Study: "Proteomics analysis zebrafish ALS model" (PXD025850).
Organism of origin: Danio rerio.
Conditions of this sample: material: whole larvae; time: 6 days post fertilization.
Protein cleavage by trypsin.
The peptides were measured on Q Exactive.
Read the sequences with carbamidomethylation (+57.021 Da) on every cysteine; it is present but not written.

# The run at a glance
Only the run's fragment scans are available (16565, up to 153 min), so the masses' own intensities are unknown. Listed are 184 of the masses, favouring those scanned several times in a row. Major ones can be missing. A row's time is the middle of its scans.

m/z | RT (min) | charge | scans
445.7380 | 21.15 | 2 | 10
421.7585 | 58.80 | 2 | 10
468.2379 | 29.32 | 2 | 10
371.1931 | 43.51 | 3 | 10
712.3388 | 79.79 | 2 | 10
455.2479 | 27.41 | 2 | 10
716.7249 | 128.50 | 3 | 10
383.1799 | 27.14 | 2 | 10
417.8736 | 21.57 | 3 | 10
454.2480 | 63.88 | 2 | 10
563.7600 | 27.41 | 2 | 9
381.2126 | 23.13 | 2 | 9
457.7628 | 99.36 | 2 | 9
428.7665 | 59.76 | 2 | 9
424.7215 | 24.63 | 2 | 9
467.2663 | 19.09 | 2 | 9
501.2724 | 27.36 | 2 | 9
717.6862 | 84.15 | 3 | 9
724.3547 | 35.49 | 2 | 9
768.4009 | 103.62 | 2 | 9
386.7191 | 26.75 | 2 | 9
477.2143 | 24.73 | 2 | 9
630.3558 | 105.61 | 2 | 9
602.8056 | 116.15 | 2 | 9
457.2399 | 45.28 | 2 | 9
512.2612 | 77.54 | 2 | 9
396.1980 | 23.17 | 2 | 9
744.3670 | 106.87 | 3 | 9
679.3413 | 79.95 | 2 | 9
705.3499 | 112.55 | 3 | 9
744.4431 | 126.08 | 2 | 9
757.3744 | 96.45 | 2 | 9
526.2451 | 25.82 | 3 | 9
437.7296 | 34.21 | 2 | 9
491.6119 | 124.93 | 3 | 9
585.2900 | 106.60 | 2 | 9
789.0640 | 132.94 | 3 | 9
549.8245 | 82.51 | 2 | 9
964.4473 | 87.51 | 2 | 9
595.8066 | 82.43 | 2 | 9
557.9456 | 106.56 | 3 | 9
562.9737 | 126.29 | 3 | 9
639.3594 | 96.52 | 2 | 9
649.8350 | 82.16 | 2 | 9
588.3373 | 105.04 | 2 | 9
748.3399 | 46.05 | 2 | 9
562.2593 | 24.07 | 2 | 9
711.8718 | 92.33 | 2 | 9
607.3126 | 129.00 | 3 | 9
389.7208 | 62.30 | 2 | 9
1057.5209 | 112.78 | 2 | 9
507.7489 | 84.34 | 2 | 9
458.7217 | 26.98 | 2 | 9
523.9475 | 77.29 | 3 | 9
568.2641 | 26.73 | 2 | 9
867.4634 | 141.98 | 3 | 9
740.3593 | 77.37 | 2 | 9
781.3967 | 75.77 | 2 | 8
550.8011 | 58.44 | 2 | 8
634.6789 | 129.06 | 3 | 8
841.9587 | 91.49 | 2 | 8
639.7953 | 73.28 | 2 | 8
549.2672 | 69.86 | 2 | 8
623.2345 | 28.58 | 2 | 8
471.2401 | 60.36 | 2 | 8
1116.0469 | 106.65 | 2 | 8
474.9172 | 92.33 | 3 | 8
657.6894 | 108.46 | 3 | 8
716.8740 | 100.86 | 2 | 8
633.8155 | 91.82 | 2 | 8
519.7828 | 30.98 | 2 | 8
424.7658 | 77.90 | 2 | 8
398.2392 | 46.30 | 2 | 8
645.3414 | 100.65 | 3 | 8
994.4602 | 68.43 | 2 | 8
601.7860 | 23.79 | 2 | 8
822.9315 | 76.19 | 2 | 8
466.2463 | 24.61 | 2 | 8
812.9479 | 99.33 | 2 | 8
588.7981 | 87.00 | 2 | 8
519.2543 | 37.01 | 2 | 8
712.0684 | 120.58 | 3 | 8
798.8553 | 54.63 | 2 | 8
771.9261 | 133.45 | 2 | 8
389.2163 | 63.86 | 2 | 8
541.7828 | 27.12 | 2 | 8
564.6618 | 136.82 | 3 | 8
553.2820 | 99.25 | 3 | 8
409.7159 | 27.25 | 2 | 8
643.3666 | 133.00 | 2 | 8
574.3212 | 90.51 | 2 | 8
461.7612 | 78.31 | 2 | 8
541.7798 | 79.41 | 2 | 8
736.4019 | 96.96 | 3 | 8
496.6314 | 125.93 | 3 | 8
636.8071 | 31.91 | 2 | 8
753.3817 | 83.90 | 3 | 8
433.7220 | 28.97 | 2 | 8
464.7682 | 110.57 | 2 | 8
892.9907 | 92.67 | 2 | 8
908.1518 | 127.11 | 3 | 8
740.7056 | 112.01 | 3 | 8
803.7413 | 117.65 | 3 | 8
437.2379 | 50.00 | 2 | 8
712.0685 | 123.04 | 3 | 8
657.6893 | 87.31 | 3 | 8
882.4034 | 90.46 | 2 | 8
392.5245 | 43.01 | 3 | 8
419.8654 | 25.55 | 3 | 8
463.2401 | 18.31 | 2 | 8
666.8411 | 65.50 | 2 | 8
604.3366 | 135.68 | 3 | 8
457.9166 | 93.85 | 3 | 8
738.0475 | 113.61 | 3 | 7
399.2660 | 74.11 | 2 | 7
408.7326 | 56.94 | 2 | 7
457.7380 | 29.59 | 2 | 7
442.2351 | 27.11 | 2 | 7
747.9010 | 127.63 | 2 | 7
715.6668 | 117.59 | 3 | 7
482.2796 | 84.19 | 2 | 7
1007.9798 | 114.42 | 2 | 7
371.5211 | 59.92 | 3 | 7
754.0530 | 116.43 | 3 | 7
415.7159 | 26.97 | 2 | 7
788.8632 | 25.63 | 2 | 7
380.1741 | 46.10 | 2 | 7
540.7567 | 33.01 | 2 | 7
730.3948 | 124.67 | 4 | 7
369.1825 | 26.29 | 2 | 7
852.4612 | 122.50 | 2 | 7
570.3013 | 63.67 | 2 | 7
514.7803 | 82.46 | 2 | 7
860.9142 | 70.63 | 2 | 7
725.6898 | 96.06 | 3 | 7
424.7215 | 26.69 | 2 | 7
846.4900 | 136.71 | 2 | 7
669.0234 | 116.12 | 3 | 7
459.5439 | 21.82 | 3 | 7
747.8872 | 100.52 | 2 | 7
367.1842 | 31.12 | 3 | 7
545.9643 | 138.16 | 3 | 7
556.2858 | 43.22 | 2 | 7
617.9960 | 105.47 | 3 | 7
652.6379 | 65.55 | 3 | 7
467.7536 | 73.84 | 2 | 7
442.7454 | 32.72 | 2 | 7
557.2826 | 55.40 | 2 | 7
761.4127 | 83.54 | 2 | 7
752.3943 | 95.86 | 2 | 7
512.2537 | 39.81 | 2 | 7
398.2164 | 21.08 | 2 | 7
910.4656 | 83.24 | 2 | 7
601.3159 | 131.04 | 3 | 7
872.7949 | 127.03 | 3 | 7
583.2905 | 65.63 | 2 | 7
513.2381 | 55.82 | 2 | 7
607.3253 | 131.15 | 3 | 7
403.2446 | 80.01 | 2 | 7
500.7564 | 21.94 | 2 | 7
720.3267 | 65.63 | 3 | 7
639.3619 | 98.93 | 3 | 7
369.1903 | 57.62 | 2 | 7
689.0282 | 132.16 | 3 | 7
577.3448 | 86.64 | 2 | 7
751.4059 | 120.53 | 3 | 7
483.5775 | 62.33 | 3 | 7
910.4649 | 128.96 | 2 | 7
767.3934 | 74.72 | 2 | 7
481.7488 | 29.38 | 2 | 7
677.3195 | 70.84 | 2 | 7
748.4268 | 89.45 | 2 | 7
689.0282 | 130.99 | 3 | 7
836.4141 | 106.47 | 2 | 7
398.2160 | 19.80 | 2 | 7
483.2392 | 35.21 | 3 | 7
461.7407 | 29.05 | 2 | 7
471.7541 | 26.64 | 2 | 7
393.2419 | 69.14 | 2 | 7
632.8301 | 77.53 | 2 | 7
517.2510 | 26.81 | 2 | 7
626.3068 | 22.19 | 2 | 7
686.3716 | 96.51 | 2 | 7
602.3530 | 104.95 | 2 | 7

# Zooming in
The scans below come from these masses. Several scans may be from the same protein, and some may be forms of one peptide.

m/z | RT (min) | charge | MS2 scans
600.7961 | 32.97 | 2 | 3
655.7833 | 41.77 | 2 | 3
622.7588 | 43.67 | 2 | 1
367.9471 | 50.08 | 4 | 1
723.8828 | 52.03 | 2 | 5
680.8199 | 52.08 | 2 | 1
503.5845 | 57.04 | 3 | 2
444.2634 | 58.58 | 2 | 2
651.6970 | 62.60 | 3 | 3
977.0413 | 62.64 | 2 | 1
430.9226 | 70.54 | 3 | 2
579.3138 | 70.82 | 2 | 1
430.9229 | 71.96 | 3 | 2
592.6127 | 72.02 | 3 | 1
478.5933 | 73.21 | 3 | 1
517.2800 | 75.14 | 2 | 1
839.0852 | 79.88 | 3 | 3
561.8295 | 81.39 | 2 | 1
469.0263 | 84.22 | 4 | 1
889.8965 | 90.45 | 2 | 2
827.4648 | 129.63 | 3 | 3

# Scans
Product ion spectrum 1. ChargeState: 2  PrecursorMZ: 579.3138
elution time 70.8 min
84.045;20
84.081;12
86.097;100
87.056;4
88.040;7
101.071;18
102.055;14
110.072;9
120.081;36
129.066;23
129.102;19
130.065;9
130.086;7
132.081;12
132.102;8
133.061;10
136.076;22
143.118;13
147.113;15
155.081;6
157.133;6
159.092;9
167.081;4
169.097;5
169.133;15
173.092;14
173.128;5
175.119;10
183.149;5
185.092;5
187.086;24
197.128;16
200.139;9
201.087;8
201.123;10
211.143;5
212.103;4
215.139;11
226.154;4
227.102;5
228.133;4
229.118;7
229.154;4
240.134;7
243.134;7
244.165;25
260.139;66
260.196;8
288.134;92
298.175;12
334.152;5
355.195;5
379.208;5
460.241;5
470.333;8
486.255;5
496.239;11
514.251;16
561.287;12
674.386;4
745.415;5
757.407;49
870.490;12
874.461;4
Assignments:
ion	m/z
y_1 +K	147.113
y_2 +P	244.165
y_4 +SE	460.241
y_5 +T	561.287
y_7 +PV	757.407
y_7²⁺	379.208
y_8 +I	870.490
b_2 +TW	288.134
y_1-H2O	129.102
y_1-NH3	130.086
y_2-H2O	226.154
y_3-H2O	355.195
a_2	260.139
internal PV-CO	169.133
internal VT-CO	173.128
internal IP-CO	183.149
internal PV	197.128
internal VT	201.123
internal IP	211.143
internal EP	227.102
internal PVT	298.175
internal PVTSE	514.251
immonium E-H2O	84.045
immonium K-NH3	84.081
immonium L/I	86.097
immonium E	102.055
immonium W	159.092
Proposed sequence: TWIPVTSEPK
P(correct): 99%
Source protein: Titin isoform X4 (ttn.1, A0AC58GHI6)

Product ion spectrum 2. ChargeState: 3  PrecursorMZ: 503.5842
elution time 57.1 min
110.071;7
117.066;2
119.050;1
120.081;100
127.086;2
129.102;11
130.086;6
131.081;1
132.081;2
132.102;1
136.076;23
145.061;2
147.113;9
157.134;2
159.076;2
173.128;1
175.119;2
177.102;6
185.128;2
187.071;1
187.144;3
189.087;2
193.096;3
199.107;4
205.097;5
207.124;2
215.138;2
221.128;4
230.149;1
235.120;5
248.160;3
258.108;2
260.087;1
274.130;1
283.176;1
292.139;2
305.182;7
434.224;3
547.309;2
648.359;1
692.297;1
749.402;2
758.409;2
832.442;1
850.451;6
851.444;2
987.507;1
Assignments:
ion	m/z
y_1 +K	147.113
y_2 +T	248.160
y_3 +G	305.182
y_4 +E	434.224
y_5 +I	547.309
y_6 +T	648.359
y_7 +T	749.402
y_8 +T	850.451
y_9 +H	987.507
b_2 +FG	205.097
y_1-H2O	129.102
y_1-NH3	130.086
y_2-H2O	230.149
y_8-H2O	832.442
a_2	177.102
internal GT-CO	131.081
internal GT	159.076
internal EG	187.071
internal TI-CO	187.144
internal PH-CO	207.124
internal TI	215.138
internal PH	235.120
internal GPH	292.139
immonium H	110.071
immonium F	120.081
immonium Y	136.076
Proposed sequence: FGYGPHTTTIEGTK
P(correct): 99%
Source protein: Titin isoform X4 (ttn.1, A0AC58GHI6)

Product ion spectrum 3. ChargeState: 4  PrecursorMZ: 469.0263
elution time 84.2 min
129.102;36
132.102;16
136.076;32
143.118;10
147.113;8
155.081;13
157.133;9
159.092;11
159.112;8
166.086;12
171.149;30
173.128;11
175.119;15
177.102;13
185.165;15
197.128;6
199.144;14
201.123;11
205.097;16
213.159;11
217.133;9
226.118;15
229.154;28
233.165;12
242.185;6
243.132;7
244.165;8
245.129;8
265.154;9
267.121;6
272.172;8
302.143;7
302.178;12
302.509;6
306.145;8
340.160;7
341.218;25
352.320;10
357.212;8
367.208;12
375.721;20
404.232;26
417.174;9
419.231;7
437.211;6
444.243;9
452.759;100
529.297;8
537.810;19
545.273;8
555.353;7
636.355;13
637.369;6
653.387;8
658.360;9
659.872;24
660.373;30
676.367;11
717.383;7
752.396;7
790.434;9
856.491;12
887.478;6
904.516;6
Assignments:
ion	m/z
y_1 +R	175.119
y_2 +P	272.172
y_5 +PQR	653.387
y_6²⁺ +P	375.721
y_7²⁺ +G	404.232
y_8 +P	904.516
y_8²⁺	452.759
y_8³⁺	302.178
y_10²⁺ +GL	537.810
y_12²⁺ +PF	659.872
y_13²⁺ +D	717.383
b_2 +VV	199.144
b_5 +LKD	555.353
b_8 +PFG	856.491
y_5-NH3	636.355
y_6-NH3²⁺	367.208
y_7-NH3	790.434
y_8-NH3	887.478
y_8-NH3²⁺	444.243
y_10-NH3²⁺	529.297
a_2	171.149
internal PG	155.081
internal FG-CO	177.102
internal VL-CO	185.165
internal FG	205.097
internal VL	213.159
internal PF-CO	217.133
internal PQ	226.118
internal LK	242.185
internal PF	245.129
internal LKD	357.212
internal DPFG	417.174
y_12²⁺ iso1	660.373
Proposed sequence: VVLKDPFGLPGPPQRPR
P(correct): 99%
Source protein: Titin isoform X4 (ttn.1, A0AC58GHI6)

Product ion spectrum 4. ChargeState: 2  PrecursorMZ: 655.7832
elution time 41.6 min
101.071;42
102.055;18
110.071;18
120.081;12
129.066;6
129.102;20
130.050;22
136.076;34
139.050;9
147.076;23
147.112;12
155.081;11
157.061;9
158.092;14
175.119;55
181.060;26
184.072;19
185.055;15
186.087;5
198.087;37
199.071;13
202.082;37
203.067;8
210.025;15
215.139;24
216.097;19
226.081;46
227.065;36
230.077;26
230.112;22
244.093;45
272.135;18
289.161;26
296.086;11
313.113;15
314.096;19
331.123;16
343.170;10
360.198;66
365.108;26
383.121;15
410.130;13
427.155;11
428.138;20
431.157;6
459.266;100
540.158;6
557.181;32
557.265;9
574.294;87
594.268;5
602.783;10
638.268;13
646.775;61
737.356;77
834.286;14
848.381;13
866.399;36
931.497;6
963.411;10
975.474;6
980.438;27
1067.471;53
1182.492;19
Assignments:
ion	m/z
y_1 +R	175.119
y_2 +N	289.161
y_3 +A	360.198
y_4 +V	459.266
y_5 +D	574.294
y_6 +Y	737.356
y_7 +E	866.399
y_8 +N	980.438
y_9 +S	1067.471
y_10 +D	1182.492
b_2 +QD	244.093
b_3 +S	331.123
y_1-NH3	158.092
y_2-NH3	272.135
y_3-NH3	343.170
y_5-NH3	557.265
y_7-H2O	848.381
y_8-NH3	963.411
b_2-H2O	226.081
b_2-NH3	227.065
b_3-H2O	313.113
b_3-NH3	314.096
b_4-H2O	427.155
b_4-NH3	428.138
b_5-NH3	557.181
b_7-H2O	834.286
a_1	101.071
a_2	216.097
prec-H2O²⁺	646.775
internal SN-H2O	184.072
internal DS-H2O	185.055
internal AN	186.087
internal SN	202.082
internal DS	203.067
immonium E	102.055
immonium Y	136.076
Proposed sequence: QDSNEYDVANR
P(correct): 99%
Source protein: Titin isoform X4 (ttn.1, A0AC58GHI6)

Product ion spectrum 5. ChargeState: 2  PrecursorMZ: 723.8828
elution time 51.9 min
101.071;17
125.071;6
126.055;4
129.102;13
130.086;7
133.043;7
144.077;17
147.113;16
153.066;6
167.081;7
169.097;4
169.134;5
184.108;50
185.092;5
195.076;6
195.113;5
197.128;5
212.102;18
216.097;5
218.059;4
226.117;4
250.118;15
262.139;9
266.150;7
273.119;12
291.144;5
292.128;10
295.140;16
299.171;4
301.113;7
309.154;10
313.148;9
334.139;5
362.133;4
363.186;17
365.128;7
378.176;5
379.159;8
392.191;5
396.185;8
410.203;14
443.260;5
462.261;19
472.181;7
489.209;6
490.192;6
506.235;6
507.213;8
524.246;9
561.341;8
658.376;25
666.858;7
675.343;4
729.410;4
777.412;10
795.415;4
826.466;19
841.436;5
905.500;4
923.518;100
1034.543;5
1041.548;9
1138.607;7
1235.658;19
Assignments:
ion	m/z
y_1 +K	147.113
y_2 +D	262.139
y_3 +T	363.186
y_6 +PVV	658.376
y_7 +A	729.410
y_8 +P	826.466
y_9 +P	923.518
y_11 +SQ	1138.607
y_12 +P	1235.658
y_13²⁺ +P	666.858
b_2 +NP	212.102
b_3 +P	309.154
b_4 +S	396.185
b_5 +Q	524.246
y_1-H2O	129.102
y_1-NH3	130.086
y_9-H2O	905.500
y_10-NH3	1034.543
b_2-NH3	195.076
b_3-H2O	291.144
b_3-NH3	292.128
b_4-H2O	378.176
b_4-NH3	379.159
b_5-H2O	506.235
b_5-NH3	507.213
a_2	184.108
internal PS-H2O	167.081
internal PA	169.097
internal PV-CO	169.134
internal PS	185.092
internal PP	195.113
internal PV	197.128
internal SQ	216.097
internal QP	226.117
internal PPA	266.150
internal PSQ-H2O	295.140
internal PSQ	313.148
internal PPSQ	410.203
internal PPAPVV	561.341
immonium Q	101.071
Proposed sequence: NPPSQPPAPVVTDK
P(correct): 99%
Source protein: Titin isoform X4 (ttn.1, A0AC58GHI6)

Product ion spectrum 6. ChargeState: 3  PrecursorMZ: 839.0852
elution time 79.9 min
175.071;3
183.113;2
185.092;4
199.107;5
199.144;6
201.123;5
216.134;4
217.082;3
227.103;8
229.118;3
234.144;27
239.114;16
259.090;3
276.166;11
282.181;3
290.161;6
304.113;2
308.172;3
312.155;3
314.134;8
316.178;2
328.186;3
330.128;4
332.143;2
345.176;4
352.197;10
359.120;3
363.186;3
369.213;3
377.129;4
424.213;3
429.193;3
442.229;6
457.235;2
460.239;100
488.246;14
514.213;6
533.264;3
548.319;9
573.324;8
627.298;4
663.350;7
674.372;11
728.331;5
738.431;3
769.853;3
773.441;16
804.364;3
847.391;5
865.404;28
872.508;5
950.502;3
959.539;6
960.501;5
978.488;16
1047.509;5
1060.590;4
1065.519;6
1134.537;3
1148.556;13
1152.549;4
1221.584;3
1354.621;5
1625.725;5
Assignments:
ion	m/z
y_2 +SK	234.144
y_3 +E	363.186
y_4 +P	460.239
y_5 +I	573.324
y_6 +T	674.372
y_7 +V	773.441
y_8 +V	872.508
y_9 +S	959.539
y_10 +T	1060.590
b_2 +HT	239.114
b_3 +L	352.197
b_5 +PV	548.319
b_6 +D	663.350
b_8 +SD	865.404
b_9 +I	978.488
b_10 +S	1065.519
b_10²⁺	533.264
b_11 +S	1152.549
b_13 +SD	1354.621
b_14²⁺ +T	728.331
y_2-H2O	216.134
y_3-H2O	345.176
y_4-H2O	442.229
b_8-H2O	847.391
b_10-H2O	1047.509
b_11-H2O	1134.537
b_12-H2O	1221.584
b_15-H2O²⁺	769.853
b_16-H2O	1625.725
internal SS	175.071
internal IS-H2O	183.113
internal PE-CO	199.107
internal VV	199.144
internal IS	201.123
internal DT	217.082
internal PE	227.103
internal DI	229.118
internal SDT	304.113
internal PVD	312.155
internal PES	314.134
internal SSSD	377.129
internal PVDSD	514.213
internal PVDSDI	627.298
Proposed sequence: HTLPVDSDISSSDTTSVVTIPESK
P(correct): 99%
Source protein: Titin isoform X4 (ttn.1, A0AC58GHI6)

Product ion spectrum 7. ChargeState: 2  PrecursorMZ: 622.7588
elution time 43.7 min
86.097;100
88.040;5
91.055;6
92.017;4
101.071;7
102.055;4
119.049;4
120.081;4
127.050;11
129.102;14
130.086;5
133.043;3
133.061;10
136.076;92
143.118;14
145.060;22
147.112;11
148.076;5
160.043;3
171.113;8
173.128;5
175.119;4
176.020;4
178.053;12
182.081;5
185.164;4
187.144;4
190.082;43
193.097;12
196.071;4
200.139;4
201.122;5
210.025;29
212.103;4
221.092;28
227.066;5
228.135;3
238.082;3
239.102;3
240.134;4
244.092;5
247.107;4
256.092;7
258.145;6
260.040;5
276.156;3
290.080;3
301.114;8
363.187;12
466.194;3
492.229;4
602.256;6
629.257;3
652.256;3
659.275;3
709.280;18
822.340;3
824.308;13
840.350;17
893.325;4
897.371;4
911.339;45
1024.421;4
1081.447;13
Assignments:
ion	m/z
y_1 +K	147.112
y_2 +E	276.156
y_3 +S	363.187
y_4 +E	492.229
y_5 +C	652.256
y_6 +G	709.280
y_7 +D	824.308
y_8 +S	911.339
y_9 +I	1024.421
y_10 +G	1081.447
b_2 +YG	221.092
y_1-H2O	129.102
y_1-NH3	130.086
y_2-H2O	258.145
y_8-H2O	893.325
a_2	193.097
internal GI-CO	143.118
internal GI	171.113
internal IS-CO	173.128
internal IS	201.122
internal CE	290.080
immonium L/I	86.097
immonium D	88.040
immonium E	102.055
immonium C(cam)	133.043
immonium Y	136.076
Proposed sequence: YGISDGCESEK
P(correct): 99%
Source protein: Titin isoform X4 (ttn.1, A0AC58GHI6)

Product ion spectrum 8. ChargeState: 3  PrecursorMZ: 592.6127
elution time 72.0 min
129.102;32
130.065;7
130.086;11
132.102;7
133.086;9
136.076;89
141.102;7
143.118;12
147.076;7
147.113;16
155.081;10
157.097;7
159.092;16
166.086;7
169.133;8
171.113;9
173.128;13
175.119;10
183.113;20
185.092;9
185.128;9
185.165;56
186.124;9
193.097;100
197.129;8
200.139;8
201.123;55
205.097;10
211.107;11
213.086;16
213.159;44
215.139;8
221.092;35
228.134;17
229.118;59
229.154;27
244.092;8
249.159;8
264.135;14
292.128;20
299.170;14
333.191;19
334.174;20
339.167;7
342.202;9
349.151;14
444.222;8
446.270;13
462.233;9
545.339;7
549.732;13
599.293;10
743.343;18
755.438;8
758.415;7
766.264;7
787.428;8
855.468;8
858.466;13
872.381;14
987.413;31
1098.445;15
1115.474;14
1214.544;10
Assignments:
ion	m/z
y_1 +K	147.113
y_2 +W	333.191
y_3 +E	462.233
y_4 +H	599.293
y_6 +GS	743.343
y_7 +E	872.381
y_8 +D	987.413
y_9 +Q	1115.474
y_10 +V	1214.544
b_2 +GY	221.092
b_3 +I	334.174
y_1-H2O	129.102
y_1-NH3	130.086
y_3-H2O	444.222
y_9-NH3	1098.445
y_9-NH3²⁺	549.732
a_2	193.097
internal IVE	342.202
immonium Y	136.076
immonium W	159.092
Proposed sequence: GYIVEVQDEGSHEWK
P(correct): 99%
Source protein: Titin isoform X4 (ttn.1, A0AC58GHI6)

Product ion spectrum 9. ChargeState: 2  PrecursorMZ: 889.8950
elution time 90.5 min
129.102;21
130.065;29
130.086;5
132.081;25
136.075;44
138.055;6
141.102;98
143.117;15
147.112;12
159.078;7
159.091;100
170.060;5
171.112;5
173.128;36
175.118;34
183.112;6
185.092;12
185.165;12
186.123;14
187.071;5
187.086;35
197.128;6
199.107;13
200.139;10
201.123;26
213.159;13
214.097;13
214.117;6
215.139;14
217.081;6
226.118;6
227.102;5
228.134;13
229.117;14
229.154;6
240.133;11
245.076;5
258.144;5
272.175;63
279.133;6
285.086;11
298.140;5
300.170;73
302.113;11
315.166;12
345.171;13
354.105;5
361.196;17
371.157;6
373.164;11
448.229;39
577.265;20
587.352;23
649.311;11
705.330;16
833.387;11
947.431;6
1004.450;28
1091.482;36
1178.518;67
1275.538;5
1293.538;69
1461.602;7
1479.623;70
Assignments:
ion	m/z
y_1 +R	175.118
y_2 +W	361.196
y_3 +S	448.229
y_4 +E	577.265
y_5 +Q	705.330
y_6 +Q	833.387
y_7 +N	947.431
y_8 +G	1004.450
y_9 +S	1091.482
y_10 +S	1178.518
y_11 +D	1293.538
y_12 +W	1479.623
b_2 +LW	300.170
y_11-H2O	1275.538
y_12-H2O	1461.602
a_2	272.175
internal ES	217.081
internal WD	302.113
internal WW-CO	345.171
internal WW	373.164
immonium W	159.091
Proposed sequence: LWWDSSGNQQESWR
P(correct): 98%
Source protein: Titin isoform X4 (ttn.1, A0AC58GHI6)

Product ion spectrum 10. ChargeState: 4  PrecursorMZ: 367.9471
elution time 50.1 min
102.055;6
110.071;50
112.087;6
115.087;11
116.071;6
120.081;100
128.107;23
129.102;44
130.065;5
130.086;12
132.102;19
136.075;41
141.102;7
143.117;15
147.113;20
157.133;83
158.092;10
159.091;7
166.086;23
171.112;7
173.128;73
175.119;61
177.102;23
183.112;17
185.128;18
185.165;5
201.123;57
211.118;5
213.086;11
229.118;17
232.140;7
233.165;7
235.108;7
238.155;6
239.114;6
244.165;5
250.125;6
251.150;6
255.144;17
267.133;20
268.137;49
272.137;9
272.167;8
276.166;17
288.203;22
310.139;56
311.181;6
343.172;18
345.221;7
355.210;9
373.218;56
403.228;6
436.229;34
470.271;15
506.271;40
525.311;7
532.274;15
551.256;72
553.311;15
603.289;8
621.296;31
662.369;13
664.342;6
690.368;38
Assignments:
ion	m/z
y_1 +R	175.119
y_2 +T	276.166
y_3 +P	373.218
y_4 +P	470.271
b_3 +ARD	343.172
b_5 +PI	553.311
b_6 +H	690.368
y_1-NH3	158.092
y_3-H2O	355.210
y_6-H2O	664.342
y_9-H2O²⁺	506.271
b_2-NH3	211.118
a_5	525.311
a_6	662.369
internal PPD	310.139
immonium H	110.071
immonium R-NH3	112.087
Proposed sequence: ARDPIHPPDPPTR
P(correct): 99%
Source protein: Titin isoform X4 (ttn.1, A0AC58GHI6)

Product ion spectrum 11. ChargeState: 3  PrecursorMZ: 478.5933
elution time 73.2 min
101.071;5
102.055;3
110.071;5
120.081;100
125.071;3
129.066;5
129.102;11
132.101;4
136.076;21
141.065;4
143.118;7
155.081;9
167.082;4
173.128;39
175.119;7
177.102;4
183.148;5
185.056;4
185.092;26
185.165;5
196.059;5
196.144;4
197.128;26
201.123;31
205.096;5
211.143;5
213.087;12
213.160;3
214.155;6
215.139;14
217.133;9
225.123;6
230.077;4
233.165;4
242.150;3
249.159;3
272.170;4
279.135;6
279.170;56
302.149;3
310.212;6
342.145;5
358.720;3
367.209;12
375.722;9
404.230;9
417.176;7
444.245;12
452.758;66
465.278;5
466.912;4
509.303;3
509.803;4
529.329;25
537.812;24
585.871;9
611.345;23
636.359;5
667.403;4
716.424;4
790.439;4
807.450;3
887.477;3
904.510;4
Against scan 3, the neutral mass is about 439.32 Da lighter. The peaks in common include scan 3's y_1, y_2, y_6²⁺, y_7²⁺, y_8, y_8²⁺ and y_10²⁺. Shifted by that mass: scan 3's b_8 to 417.176 (b_4 here).
Assignments:
ion	m/z
y_1 +R	175.119
y_2 +P	272.170
y_6²⁺	375.722
y_7 +G	807.450
y_7²⁺	404.230
y_8 +P	904.510
y_8²⁺	452.758
y_9²⁺ +L	509.303
y_10²⁺ +G	537.812
y_11²⁺ +F	611.345
b_2 +DP	213.087
b_4 +FG	417.176
y_5-NH3	636.359
y_6-NH3²⁺	367.209
y_7-NH3	790.439
y_8-NH3	887.477
y_8-NH3²⁺	444.245
b_3-H2O	342.145
a_2	185.092
internal PG	155.081
internal FG-CO	177.102
internal LP-CO	183.148
internal FG	205.096
internal LP	211.143
internal PFG	302.149
immonium Q	101.071
immonium F	120.081
y_9²⁺ iso1	509.803
Proposed sequence: DPFGLPGPPQRPR
P(correct): 99%
Source protein: Titin isoform X4 (ttn.1, A0AC58GHI6)

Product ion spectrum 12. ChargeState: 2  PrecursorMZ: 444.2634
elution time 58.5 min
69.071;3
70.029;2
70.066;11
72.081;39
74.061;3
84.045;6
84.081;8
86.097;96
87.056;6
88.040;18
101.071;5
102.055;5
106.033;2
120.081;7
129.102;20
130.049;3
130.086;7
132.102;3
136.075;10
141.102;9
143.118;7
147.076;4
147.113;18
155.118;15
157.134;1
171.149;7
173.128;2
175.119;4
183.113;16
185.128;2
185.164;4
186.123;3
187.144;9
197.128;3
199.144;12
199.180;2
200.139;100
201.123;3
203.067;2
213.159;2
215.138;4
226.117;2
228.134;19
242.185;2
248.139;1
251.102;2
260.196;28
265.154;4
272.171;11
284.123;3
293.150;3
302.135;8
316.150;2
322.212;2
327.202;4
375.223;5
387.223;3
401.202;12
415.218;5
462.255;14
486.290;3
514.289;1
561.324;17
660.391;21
Assignments:
ion	m/z
y_1 +K	147.113
y_2 +I	260.196
y_3 +D	375.223
y_4 +S	462.255
y_5 +V	561.324
y_6 +V	660.391
b_2 +NI	228.134
b_3 +V	327.202
y_1-H2O	129.102
y_1-NH3	130.086
y_2-H2O	242.185
a_1	87.056
a_2	200.139
internal VV-CO	171.149
internal IV-CO	185.164
internal VV	199.144
internal SD	203.067
internal IV	213.159
internal VSD-H2O	284.123
internal VSD	302.135
internal SDI	316.150
internal VVSD	401.202
internal VSDI	415.218
immonium V	72.081
immonium K-NH3	84.081
immonium L/I	86.097
immonium D	88.040
Proposed sequence: NIVVSDIK
P(correct): 99%
Source protein: Titin isoform X4 (ttn.1, A0AC58GHI6)

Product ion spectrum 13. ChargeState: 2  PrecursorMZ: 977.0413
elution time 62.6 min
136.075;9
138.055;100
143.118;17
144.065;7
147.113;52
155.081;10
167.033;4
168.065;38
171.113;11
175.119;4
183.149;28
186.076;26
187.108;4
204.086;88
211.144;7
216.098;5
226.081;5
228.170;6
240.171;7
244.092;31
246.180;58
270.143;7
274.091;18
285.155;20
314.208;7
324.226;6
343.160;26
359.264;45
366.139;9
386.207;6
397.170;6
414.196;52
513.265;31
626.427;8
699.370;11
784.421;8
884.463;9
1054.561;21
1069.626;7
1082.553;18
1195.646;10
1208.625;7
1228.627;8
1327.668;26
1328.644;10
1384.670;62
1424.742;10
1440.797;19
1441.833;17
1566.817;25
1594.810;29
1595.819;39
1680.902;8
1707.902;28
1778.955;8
Assignments:
ion	m/z
y_1 +K	147.113
y_2 +V	246.180
y_3 +I	359.264
y_6 +GPI	626.427
y_11	1069.626
y_15	1440.797
b_2 +AV	171.113
b_3 +N	285.155
b_4 +E	414.196
b_5 +V	513.265
b_9	884.463
b_14	1327.668
b_15 +G	1384.670
b_17 +PI	1594.810
b_18 +I	1707.902
y_2-H2O	228.170
b_4-NH3	397.170
a_2	143.118
a_17	1566.817
internal GP	155.081
internal PI-CO	183.149
internal PI	211.144
internal GAS	216.098
internal NE-H2O	226.081
internal NE	244.092
internal PII	324.226
internal VNE	343.160
b_17 iso1	1595.819
Proposed sequence: AVNEVGASRPSSTAGPIIVK
P(correct): 99%
Source protein: Titin isoform X4 (ttn.1, A0AC58GHI6)

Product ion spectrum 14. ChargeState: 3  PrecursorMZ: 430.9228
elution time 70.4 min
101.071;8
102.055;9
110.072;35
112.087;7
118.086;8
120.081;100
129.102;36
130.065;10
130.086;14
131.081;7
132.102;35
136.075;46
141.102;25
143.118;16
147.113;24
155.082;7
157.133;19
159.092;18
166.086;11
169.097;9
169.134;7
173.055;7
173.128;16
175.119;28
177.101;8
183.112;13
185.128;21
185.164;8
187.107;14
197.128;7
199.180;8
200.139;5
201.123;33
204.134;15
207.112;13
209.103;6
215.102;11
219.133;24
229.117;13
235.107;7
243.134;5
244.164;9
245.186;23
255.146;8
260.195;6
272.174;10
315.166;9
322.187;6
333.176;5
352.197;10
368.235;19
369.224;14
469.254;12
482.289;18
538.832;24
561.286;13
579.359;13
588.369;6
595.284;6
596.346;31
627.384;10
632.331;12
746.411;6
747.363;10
Assignments:
ion	m/z
y_1 +R	175.119
y_2 +P	272.174
y_3 +P	369.224
y_5 +PL	579.359
y_6²⁺ +R	368.235
y_8²⁺ +LD	482.289
y_9²⁺ +I	538.832
y_10²⁺ +D	596.346
b_2 +VD	215.102
y_2-NH3	255.146
y_3-NH3	352.197
a_2	187.107
immonium R-NH3	112.087
Proposed sequence: VDILDRPLPPR
P(correct): 99%
Source protein: Titin isoform X4 (ttn.1, A0AC58GHI6)

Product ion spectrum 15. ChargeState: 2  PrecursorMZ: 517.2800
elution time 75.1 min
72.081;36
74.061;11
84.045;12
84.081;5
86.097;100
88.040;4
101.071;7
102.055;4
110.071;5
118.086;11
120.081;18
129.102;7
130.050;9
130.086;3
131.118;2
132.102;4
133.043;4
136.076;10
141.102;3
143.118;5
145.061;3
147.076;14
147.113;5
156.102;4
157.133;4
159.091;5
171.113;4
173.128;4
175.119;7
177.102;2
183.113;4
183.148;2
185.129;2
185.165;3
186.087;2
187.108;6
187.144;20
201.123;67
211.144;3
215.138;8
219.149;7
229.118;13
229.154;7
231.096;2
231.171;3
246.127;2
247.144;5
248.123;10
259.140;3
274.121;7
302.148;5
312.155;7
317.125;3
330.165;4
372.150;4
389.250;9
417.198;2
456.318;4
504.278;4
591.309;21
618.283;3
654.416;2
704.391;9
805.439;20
Assignments:
ion	m/z
y_1 +R	175.119
y_3 +IT	389.250
y_4 +D	504.278
y_5 +S	591.309
y_6 +I	704.391
y_7 +T	805.439
b_2 +DI	229.118
b_3 +T	330.165
y_2-NH3	259.140
b_3-H2O	312.155
a_1	88.040
a_2	201.123
internal IT-CO	187.144
internal IT	215.138
internal TISD	417.198
immonium T	74.061
immonium L/I	86.097
Proposed sequence: DITISDITR
P(correct): 99%
Source protein: Titin isoform X4 (ttn.1, A0AC58GHI6)

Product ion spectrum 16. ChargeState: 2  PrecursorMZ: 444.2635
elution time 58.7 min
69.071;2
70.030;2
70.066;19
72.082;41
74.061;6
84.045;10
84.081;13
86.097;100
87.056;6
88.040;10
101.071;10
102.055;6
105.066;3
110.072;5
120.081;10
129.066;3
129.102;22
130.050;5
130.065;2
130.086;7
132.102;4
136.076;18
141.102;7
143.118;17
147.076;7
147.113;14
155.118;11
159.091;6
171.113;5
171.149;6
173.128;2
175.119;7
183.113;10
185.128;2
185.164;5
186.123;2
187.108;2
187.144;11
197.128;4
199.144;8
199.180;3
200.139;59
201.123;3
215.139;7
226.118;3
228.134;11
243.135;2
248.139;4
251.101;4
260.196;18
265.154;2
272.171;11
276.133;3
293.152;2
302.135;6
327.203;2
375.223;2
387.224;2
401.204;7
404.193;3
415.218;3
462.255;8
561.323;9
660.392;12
Same precursor as scan 12 and at about the same time. Shared peaks include scan 12's b_2, b_3, y_1, y_2, y_3, y_4, y_5 and y_6.
Assignments:
ion	m/z
y_1 +K	147.113
y_2 +I	260.196
y_3 +D	375.223
y_4 +S	462.255
y_5 +V	561.323
y_6 +V	660.392
b_2 +NI	228.134
b_3 +V	327.203
y_1-H2O	129.102
y_1-NH3	130.086
a_1	87.056
a_2	200.139
internal VV-CO	171.149
internal VS	187.108
internal VV	199.144
internal VSD	302.135
internal VVSD	401.204
internal VSDI	415.218
immonium V	72.082
immonium K-NH3	84.081
immonium L/I	86.097
immonium D	88.040
Proposed sequence: NIVVSDIK
P(correct): 99%
Source protein: Titin isoform X4 (ttn.1, A0AC58GHI6)

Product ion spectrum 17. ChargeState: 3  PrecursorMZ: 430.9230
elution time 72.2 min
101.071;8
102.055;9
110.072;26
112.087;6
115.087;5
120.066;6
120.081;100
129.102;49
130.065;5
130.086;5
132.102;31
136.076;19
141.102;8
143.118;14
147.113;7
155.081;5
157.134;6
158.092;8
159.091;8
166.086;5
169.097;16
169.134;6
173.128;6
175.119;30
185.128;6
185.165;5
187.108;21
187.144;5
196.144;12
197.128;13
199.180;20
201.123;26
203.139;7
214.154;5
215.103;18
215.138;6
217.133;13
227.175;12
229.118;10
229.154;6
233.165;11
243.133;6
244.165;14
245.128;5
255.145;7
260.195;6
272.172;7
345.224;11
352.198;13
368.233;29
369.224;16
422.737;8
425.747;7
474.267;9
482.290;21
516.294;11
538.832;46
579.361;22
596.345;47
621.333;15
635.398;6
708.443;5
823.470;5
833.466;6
Same precursor as scan 14, but 2 min later. The peaks in common include scan 14's y_1, y_2, y_3, y_5, y_6²⁺, y_8²⁺, y_9²⁺ and y_10²⁺.
Assignments:
ion	m/z
y_1 +R	175.119
y_2 +P	272.172
y_3 +P	369.224
y_5 +PL	579.361
y_6²⁺ +R	368.233
y_7²⁺ +D	425.747
y_8²⁺ +L	482.290
y_9²⁺ +I	538.832
y_10²⁺ +D	596.345
b_2 +VD	215.103
y_1-NH3	158.092
y_2-NH3	255.145
y_3-NH3	352.198
y_7-NH3	833.466
a_2	187.108
immonium R-NH3	112.087
Proposed sequence: VDILDRPLPPR
P(correct): 99%
Source protein: Titin isoform X4 (ttn.1, A0AC58GHI6)

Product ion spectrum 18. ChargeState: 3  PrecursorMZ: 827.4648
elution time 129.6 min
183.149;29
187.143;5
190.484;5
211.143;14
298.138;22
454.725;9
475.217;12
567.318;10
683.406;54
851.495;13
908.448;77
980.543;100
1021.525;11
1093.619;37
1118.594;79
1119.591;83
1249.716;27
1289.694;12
Assignments:
ion	m/z
y_7	908.448
y_7²⁺	454.725
y_8 +L	1021.525
y_9 +P	1118.594
b_7	683.406
b_9 +PA	851.495
b_10 +E	980.543
b_11 +I	1093.619
b_13 +VG	1249.716
internal IP-CO	183.149
internal IP	211.143
internal PAE	298.138
internal PTFE	475.217
y_9 iso1	1119.591
Proposed sequence: KGAAIEIPAEIVGLPLPTFEWTK
P(correct): 90%
Source protein: Titin isoform X4 (ttn.1, A0AC58GHI6)

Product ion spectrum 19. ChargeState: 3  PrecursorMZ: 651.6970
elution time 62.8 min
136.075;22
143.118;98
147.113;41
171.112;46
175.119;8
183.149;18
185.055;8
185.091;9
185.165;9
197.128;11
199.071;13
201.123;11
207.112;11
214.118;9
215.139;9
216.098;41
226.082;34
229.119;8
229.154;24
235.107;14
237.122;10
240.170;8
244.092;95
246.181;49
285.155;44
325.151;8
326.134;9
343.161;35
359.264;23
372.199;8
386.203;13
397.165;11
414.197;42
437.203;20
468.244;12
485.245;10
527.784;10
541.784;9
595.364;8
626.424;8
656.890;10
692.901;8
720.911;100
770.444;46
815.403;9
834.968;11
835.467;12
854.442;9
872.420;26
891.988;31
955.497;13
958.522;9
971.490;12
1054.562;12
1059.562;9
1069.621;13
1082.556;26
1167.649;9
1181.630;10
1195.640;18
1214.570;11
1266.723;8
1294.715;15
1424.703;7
Same neutral mass as scan 13, at another charge and at about the same time. Shared peaks include that scan's b_2, b_3, b_4, y_1, y_2, y_3, y_6 and y_11.
Assignments:
ion	m/z
y_1 +K	147.113
y_2 +V	246.181
y_3 +I	359.264
y_6 +GPI	626.424
y_11	1069.621
y_15²⁺	720.911
y_16²⁺ +V	770.444
y_17²⁺ +E	834.968
y_18²⁺ +N	891.988
b_2 +AV	171.112
b_3 +N	285.155
b_4 +E	414.197
y_2-NH3	229.154
a_2	143.118
a_4	386.203
internal PS	185.091
internal EV-CO	201.123
internal VN	214.118
internal GAS	216.098
internal NE-H2O	226.082
internal EV	229.119
internal NE	244.092
internal VNE-H2O	325.151
internal VNE	343.161
internal GASR	372.199
y_17²⁺ iso1	835.467
Proposed sequence: AVNEVGASRPSSTAGPIIVK
P(correct): 99%
Source protein: Titin isoform X4 (ttn.1, A0AC58GHI6)

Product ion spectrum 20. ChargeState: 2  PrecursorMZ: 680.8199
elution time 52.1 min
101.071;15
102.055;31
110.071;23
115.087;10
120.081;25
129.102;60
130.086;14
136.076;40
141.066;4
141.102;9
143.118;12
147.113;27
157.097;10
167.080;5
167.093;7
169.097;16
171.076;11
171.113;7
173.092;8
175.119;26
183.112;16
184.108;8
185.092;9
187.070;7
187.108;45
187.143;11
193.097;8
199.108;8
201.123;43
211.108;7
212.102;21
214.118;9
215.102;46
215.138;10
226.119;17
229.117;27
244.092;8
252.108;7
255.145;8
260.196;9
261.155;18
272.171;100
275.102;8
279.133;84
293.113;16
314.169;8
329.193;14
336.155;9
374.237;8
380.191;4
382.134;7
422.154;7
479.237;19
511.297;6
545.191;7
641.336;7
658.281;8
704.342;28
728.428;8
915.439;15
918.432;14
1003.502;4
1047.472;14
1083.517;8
Assignments:
ion	m/z
y_1 +K	147.113
y_2 +N	261.155
y_3 +I	374.237
y_4 +H	511.297
y_7 +YDE	918.432
y_8 +E	1047.472
b_2 +VD	215.102
b_3 +V	314.169
y_1-H2O	129.102
y_1-NH3	130.086
a_2	187.108
internal EHI	380.191
internal DEH	382.134
immonium E	102.055
immonium H	110.071
immonium Y	136.076
Proposed sequence: VDVEYDEHINK
P(correct): 99%
Source protein: Titin isoform X4 (ttn.1, A0AC58GHI6)

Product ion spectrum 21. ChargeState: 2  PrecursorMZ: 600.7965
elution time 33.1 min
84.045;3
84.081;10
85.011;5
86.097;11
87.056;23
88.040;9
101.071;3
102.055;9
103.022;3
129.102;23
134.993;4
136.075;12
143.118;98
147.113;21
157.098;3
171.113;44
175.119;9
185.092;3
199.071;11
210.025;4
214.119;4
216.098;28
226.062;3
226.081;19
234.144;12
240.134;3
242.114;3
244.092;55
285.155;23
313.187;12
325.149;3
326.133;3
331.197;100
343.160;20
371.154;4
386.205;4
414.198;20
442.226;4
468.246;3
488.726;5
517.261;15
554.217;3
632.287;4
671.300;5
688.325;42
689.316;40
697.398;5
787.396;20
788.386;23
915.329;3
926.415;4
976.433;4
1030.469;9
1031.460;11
Assignments:
ion	m/z
y_1 +K	147.113
y_2 +S	234.144
y_3 +P	331.197
y_5 +GE	517.261
y_7 +GN	688.325
y_8 +V	787.396
b_2 +AV	171.113
b_3 +N	285.155
b_4 +E	414.198
y_1-H2O	129.102
y_3-H2O	313.187
y_4-H2O	442.226
y_7-NH3	671.300
a_2	143.118
a_4	386.205
internal VG	157.098
internal PS	185.092
internal VN	214.119
internal NE-CO	216.098
internal NE-H2O	226.081
internal NE	244.092
internal VNE-H2O	325.149
internal VNE	343.160
internal GEPS	371.154
immonium E-H2O	84.045
immonium K-NH3	84.081
immonium N	87.056
immonium E	102.055
Proposed sequence: AVNEVGNGEPSK
P(correct): 99%
Source protein: Titin isoform X4 (ttn.1, A0AC58GHI6)

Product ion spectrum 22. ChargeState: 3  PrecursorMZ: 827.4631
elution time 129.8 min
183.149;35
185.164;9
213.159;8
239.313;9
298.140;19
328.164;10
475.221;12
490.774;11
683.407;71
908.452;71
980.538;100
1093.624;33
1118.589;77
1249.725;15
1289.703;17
The same precursor as scan 18 and at about the same time. Recurring here: that scan's b_7, b_10, b_11, b_13, y_7 and y_9.
Assignments:
ion	m/z
y_7	908.452
y_9 +PL	1118.589
b_7	683.407
b_10 +PAE	980.538
b_10²⁺	490.774
b_11 +I	1093.624
b_13 +VG	1249.725
internal IV-CO	185.164
internal IV	213.159
internal PAE	298.140
internal PTFE	475.221
Proposed sequence: KGAAIEIPAEIVGLPLPTFEWTK
P(correct): 90%
Source protein: Titin isoform X4 (ttn.1, A0AC58GHI6)

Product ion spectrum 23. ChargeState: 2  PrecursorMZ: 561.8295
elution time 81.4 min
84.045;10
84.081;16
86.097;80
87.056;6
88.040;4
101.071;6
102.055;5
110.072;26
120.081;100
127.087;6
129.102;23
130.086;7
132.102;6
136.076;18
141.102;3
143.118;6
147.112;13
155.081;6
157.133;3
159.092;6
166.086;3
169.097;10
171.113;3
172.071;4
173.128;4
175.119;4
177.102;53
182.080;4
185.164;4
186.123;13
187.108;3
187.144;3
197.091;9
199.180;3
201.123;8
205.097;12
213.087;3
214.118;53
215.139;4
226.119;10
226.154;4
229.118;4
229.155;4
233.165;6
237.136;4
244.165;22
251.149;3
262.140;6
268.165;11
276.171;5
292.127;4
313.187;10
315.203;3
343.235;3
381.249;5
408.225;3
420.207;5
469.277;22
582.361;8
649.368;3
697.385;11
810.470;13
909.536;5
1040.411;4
Assignments:
ion	m/z
y_1 +K	147.112
y_2 +P	244.165
y_3 +A	315.203
y_5 +PG	469.277
y_6 +L	582.361
y_7 +D	697.385
y_8 +L	810.470
y_9 +V	909.536
b_2 +VN	214.118
b_3 +V	313.187
y_1-H2O	129.102
y_1-NH3	130.086
y_2-H2O	226.154
b_2-NH3	197.091
a_2	186.123
internal PGA	226.119
internal LPG	268.165
immonium K-NH3	84.081
immonium L/I	86.097
immonium N	87.056
immonium D	88.040
Proposed sequence: VNVLDLPGAPK
P(correct): 99%
Source protein: Titin isoform X4 (ttn.1, A0AC58GHI6)

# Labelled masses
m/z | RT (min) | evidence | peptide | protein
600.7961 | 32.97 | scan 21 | AVNEVGNGEPSK | ttn.1
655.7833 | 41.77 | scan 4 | QDSNEYDVANR | ttn.1
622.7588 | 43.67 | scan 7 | YGISDGCESEK | ttn.1
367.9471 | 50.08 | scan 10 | ARDPIHPPDPPTR | ttn.1
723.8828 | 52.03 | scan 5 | NPPSQPPAPVVTDK | ttn.1
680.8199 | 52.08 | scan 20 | VDVEYDEHINK | ttn.1
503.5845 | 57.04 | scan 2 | FGYGPHTTTIEGTK | ttn.1
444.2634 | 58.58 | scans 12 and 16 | NIVVSDIK | ttn.1
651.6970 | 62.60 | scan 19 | AVNEVGASRPSSTAGPIIVK | ttn.1
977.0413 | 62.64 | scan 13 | AVNEVGASRPSSTAGPIIVK | ttn.1
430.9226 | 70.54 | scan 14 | VDILDRPLPPR | ttn.1
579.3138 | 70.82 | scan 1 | TWIPVTSEPK | ttn.1
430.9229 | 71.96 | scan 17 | VDILDRPLPPR | ttn.1
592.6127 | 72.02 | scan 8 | GYIVEVQDEGSHEWK | ttn.1
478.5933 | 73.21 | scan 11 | DPFGLPGPPQRPR | ttn.1
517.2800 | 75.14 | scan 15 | DITISDITR | ttn.1
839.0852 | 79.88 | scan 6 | HTLPVDSDISSSDTTSVVTIPESK | ttn.1
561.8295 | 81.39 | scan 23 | VNVLDLPGAPK | ttn.1
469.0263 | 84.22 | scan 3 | VVLKDPFGLPGPPQRPR | ttn.1
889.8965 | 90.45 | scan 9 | LWWDSSGNQQESWR | ttn.1
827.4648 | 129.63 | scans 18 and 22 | KGAAIEIPAEIVGLPLPTFEWTK | ttn.1

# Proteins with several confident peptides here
- Scans 1, 2, 3, 4, 5, 6, 7, 8, 9, 10, 11, 12, 13, 14, 15, 16, 17, 18, 19, 20, 21, 22 and 23: 19 peptides of Titin isoform X4 (ttn.1, A0AC58GHI6). These scans cover residues 9581-9591, 9616-9627, 9657-9679, 9737-9755, 9824-9851, 9948-9961, 9983-9997, 10104-10127, 10151-10170, 10236-10262, 10296-10309, 10338-10357, 10407-10417 and 10508-10517 of its 27519 residues.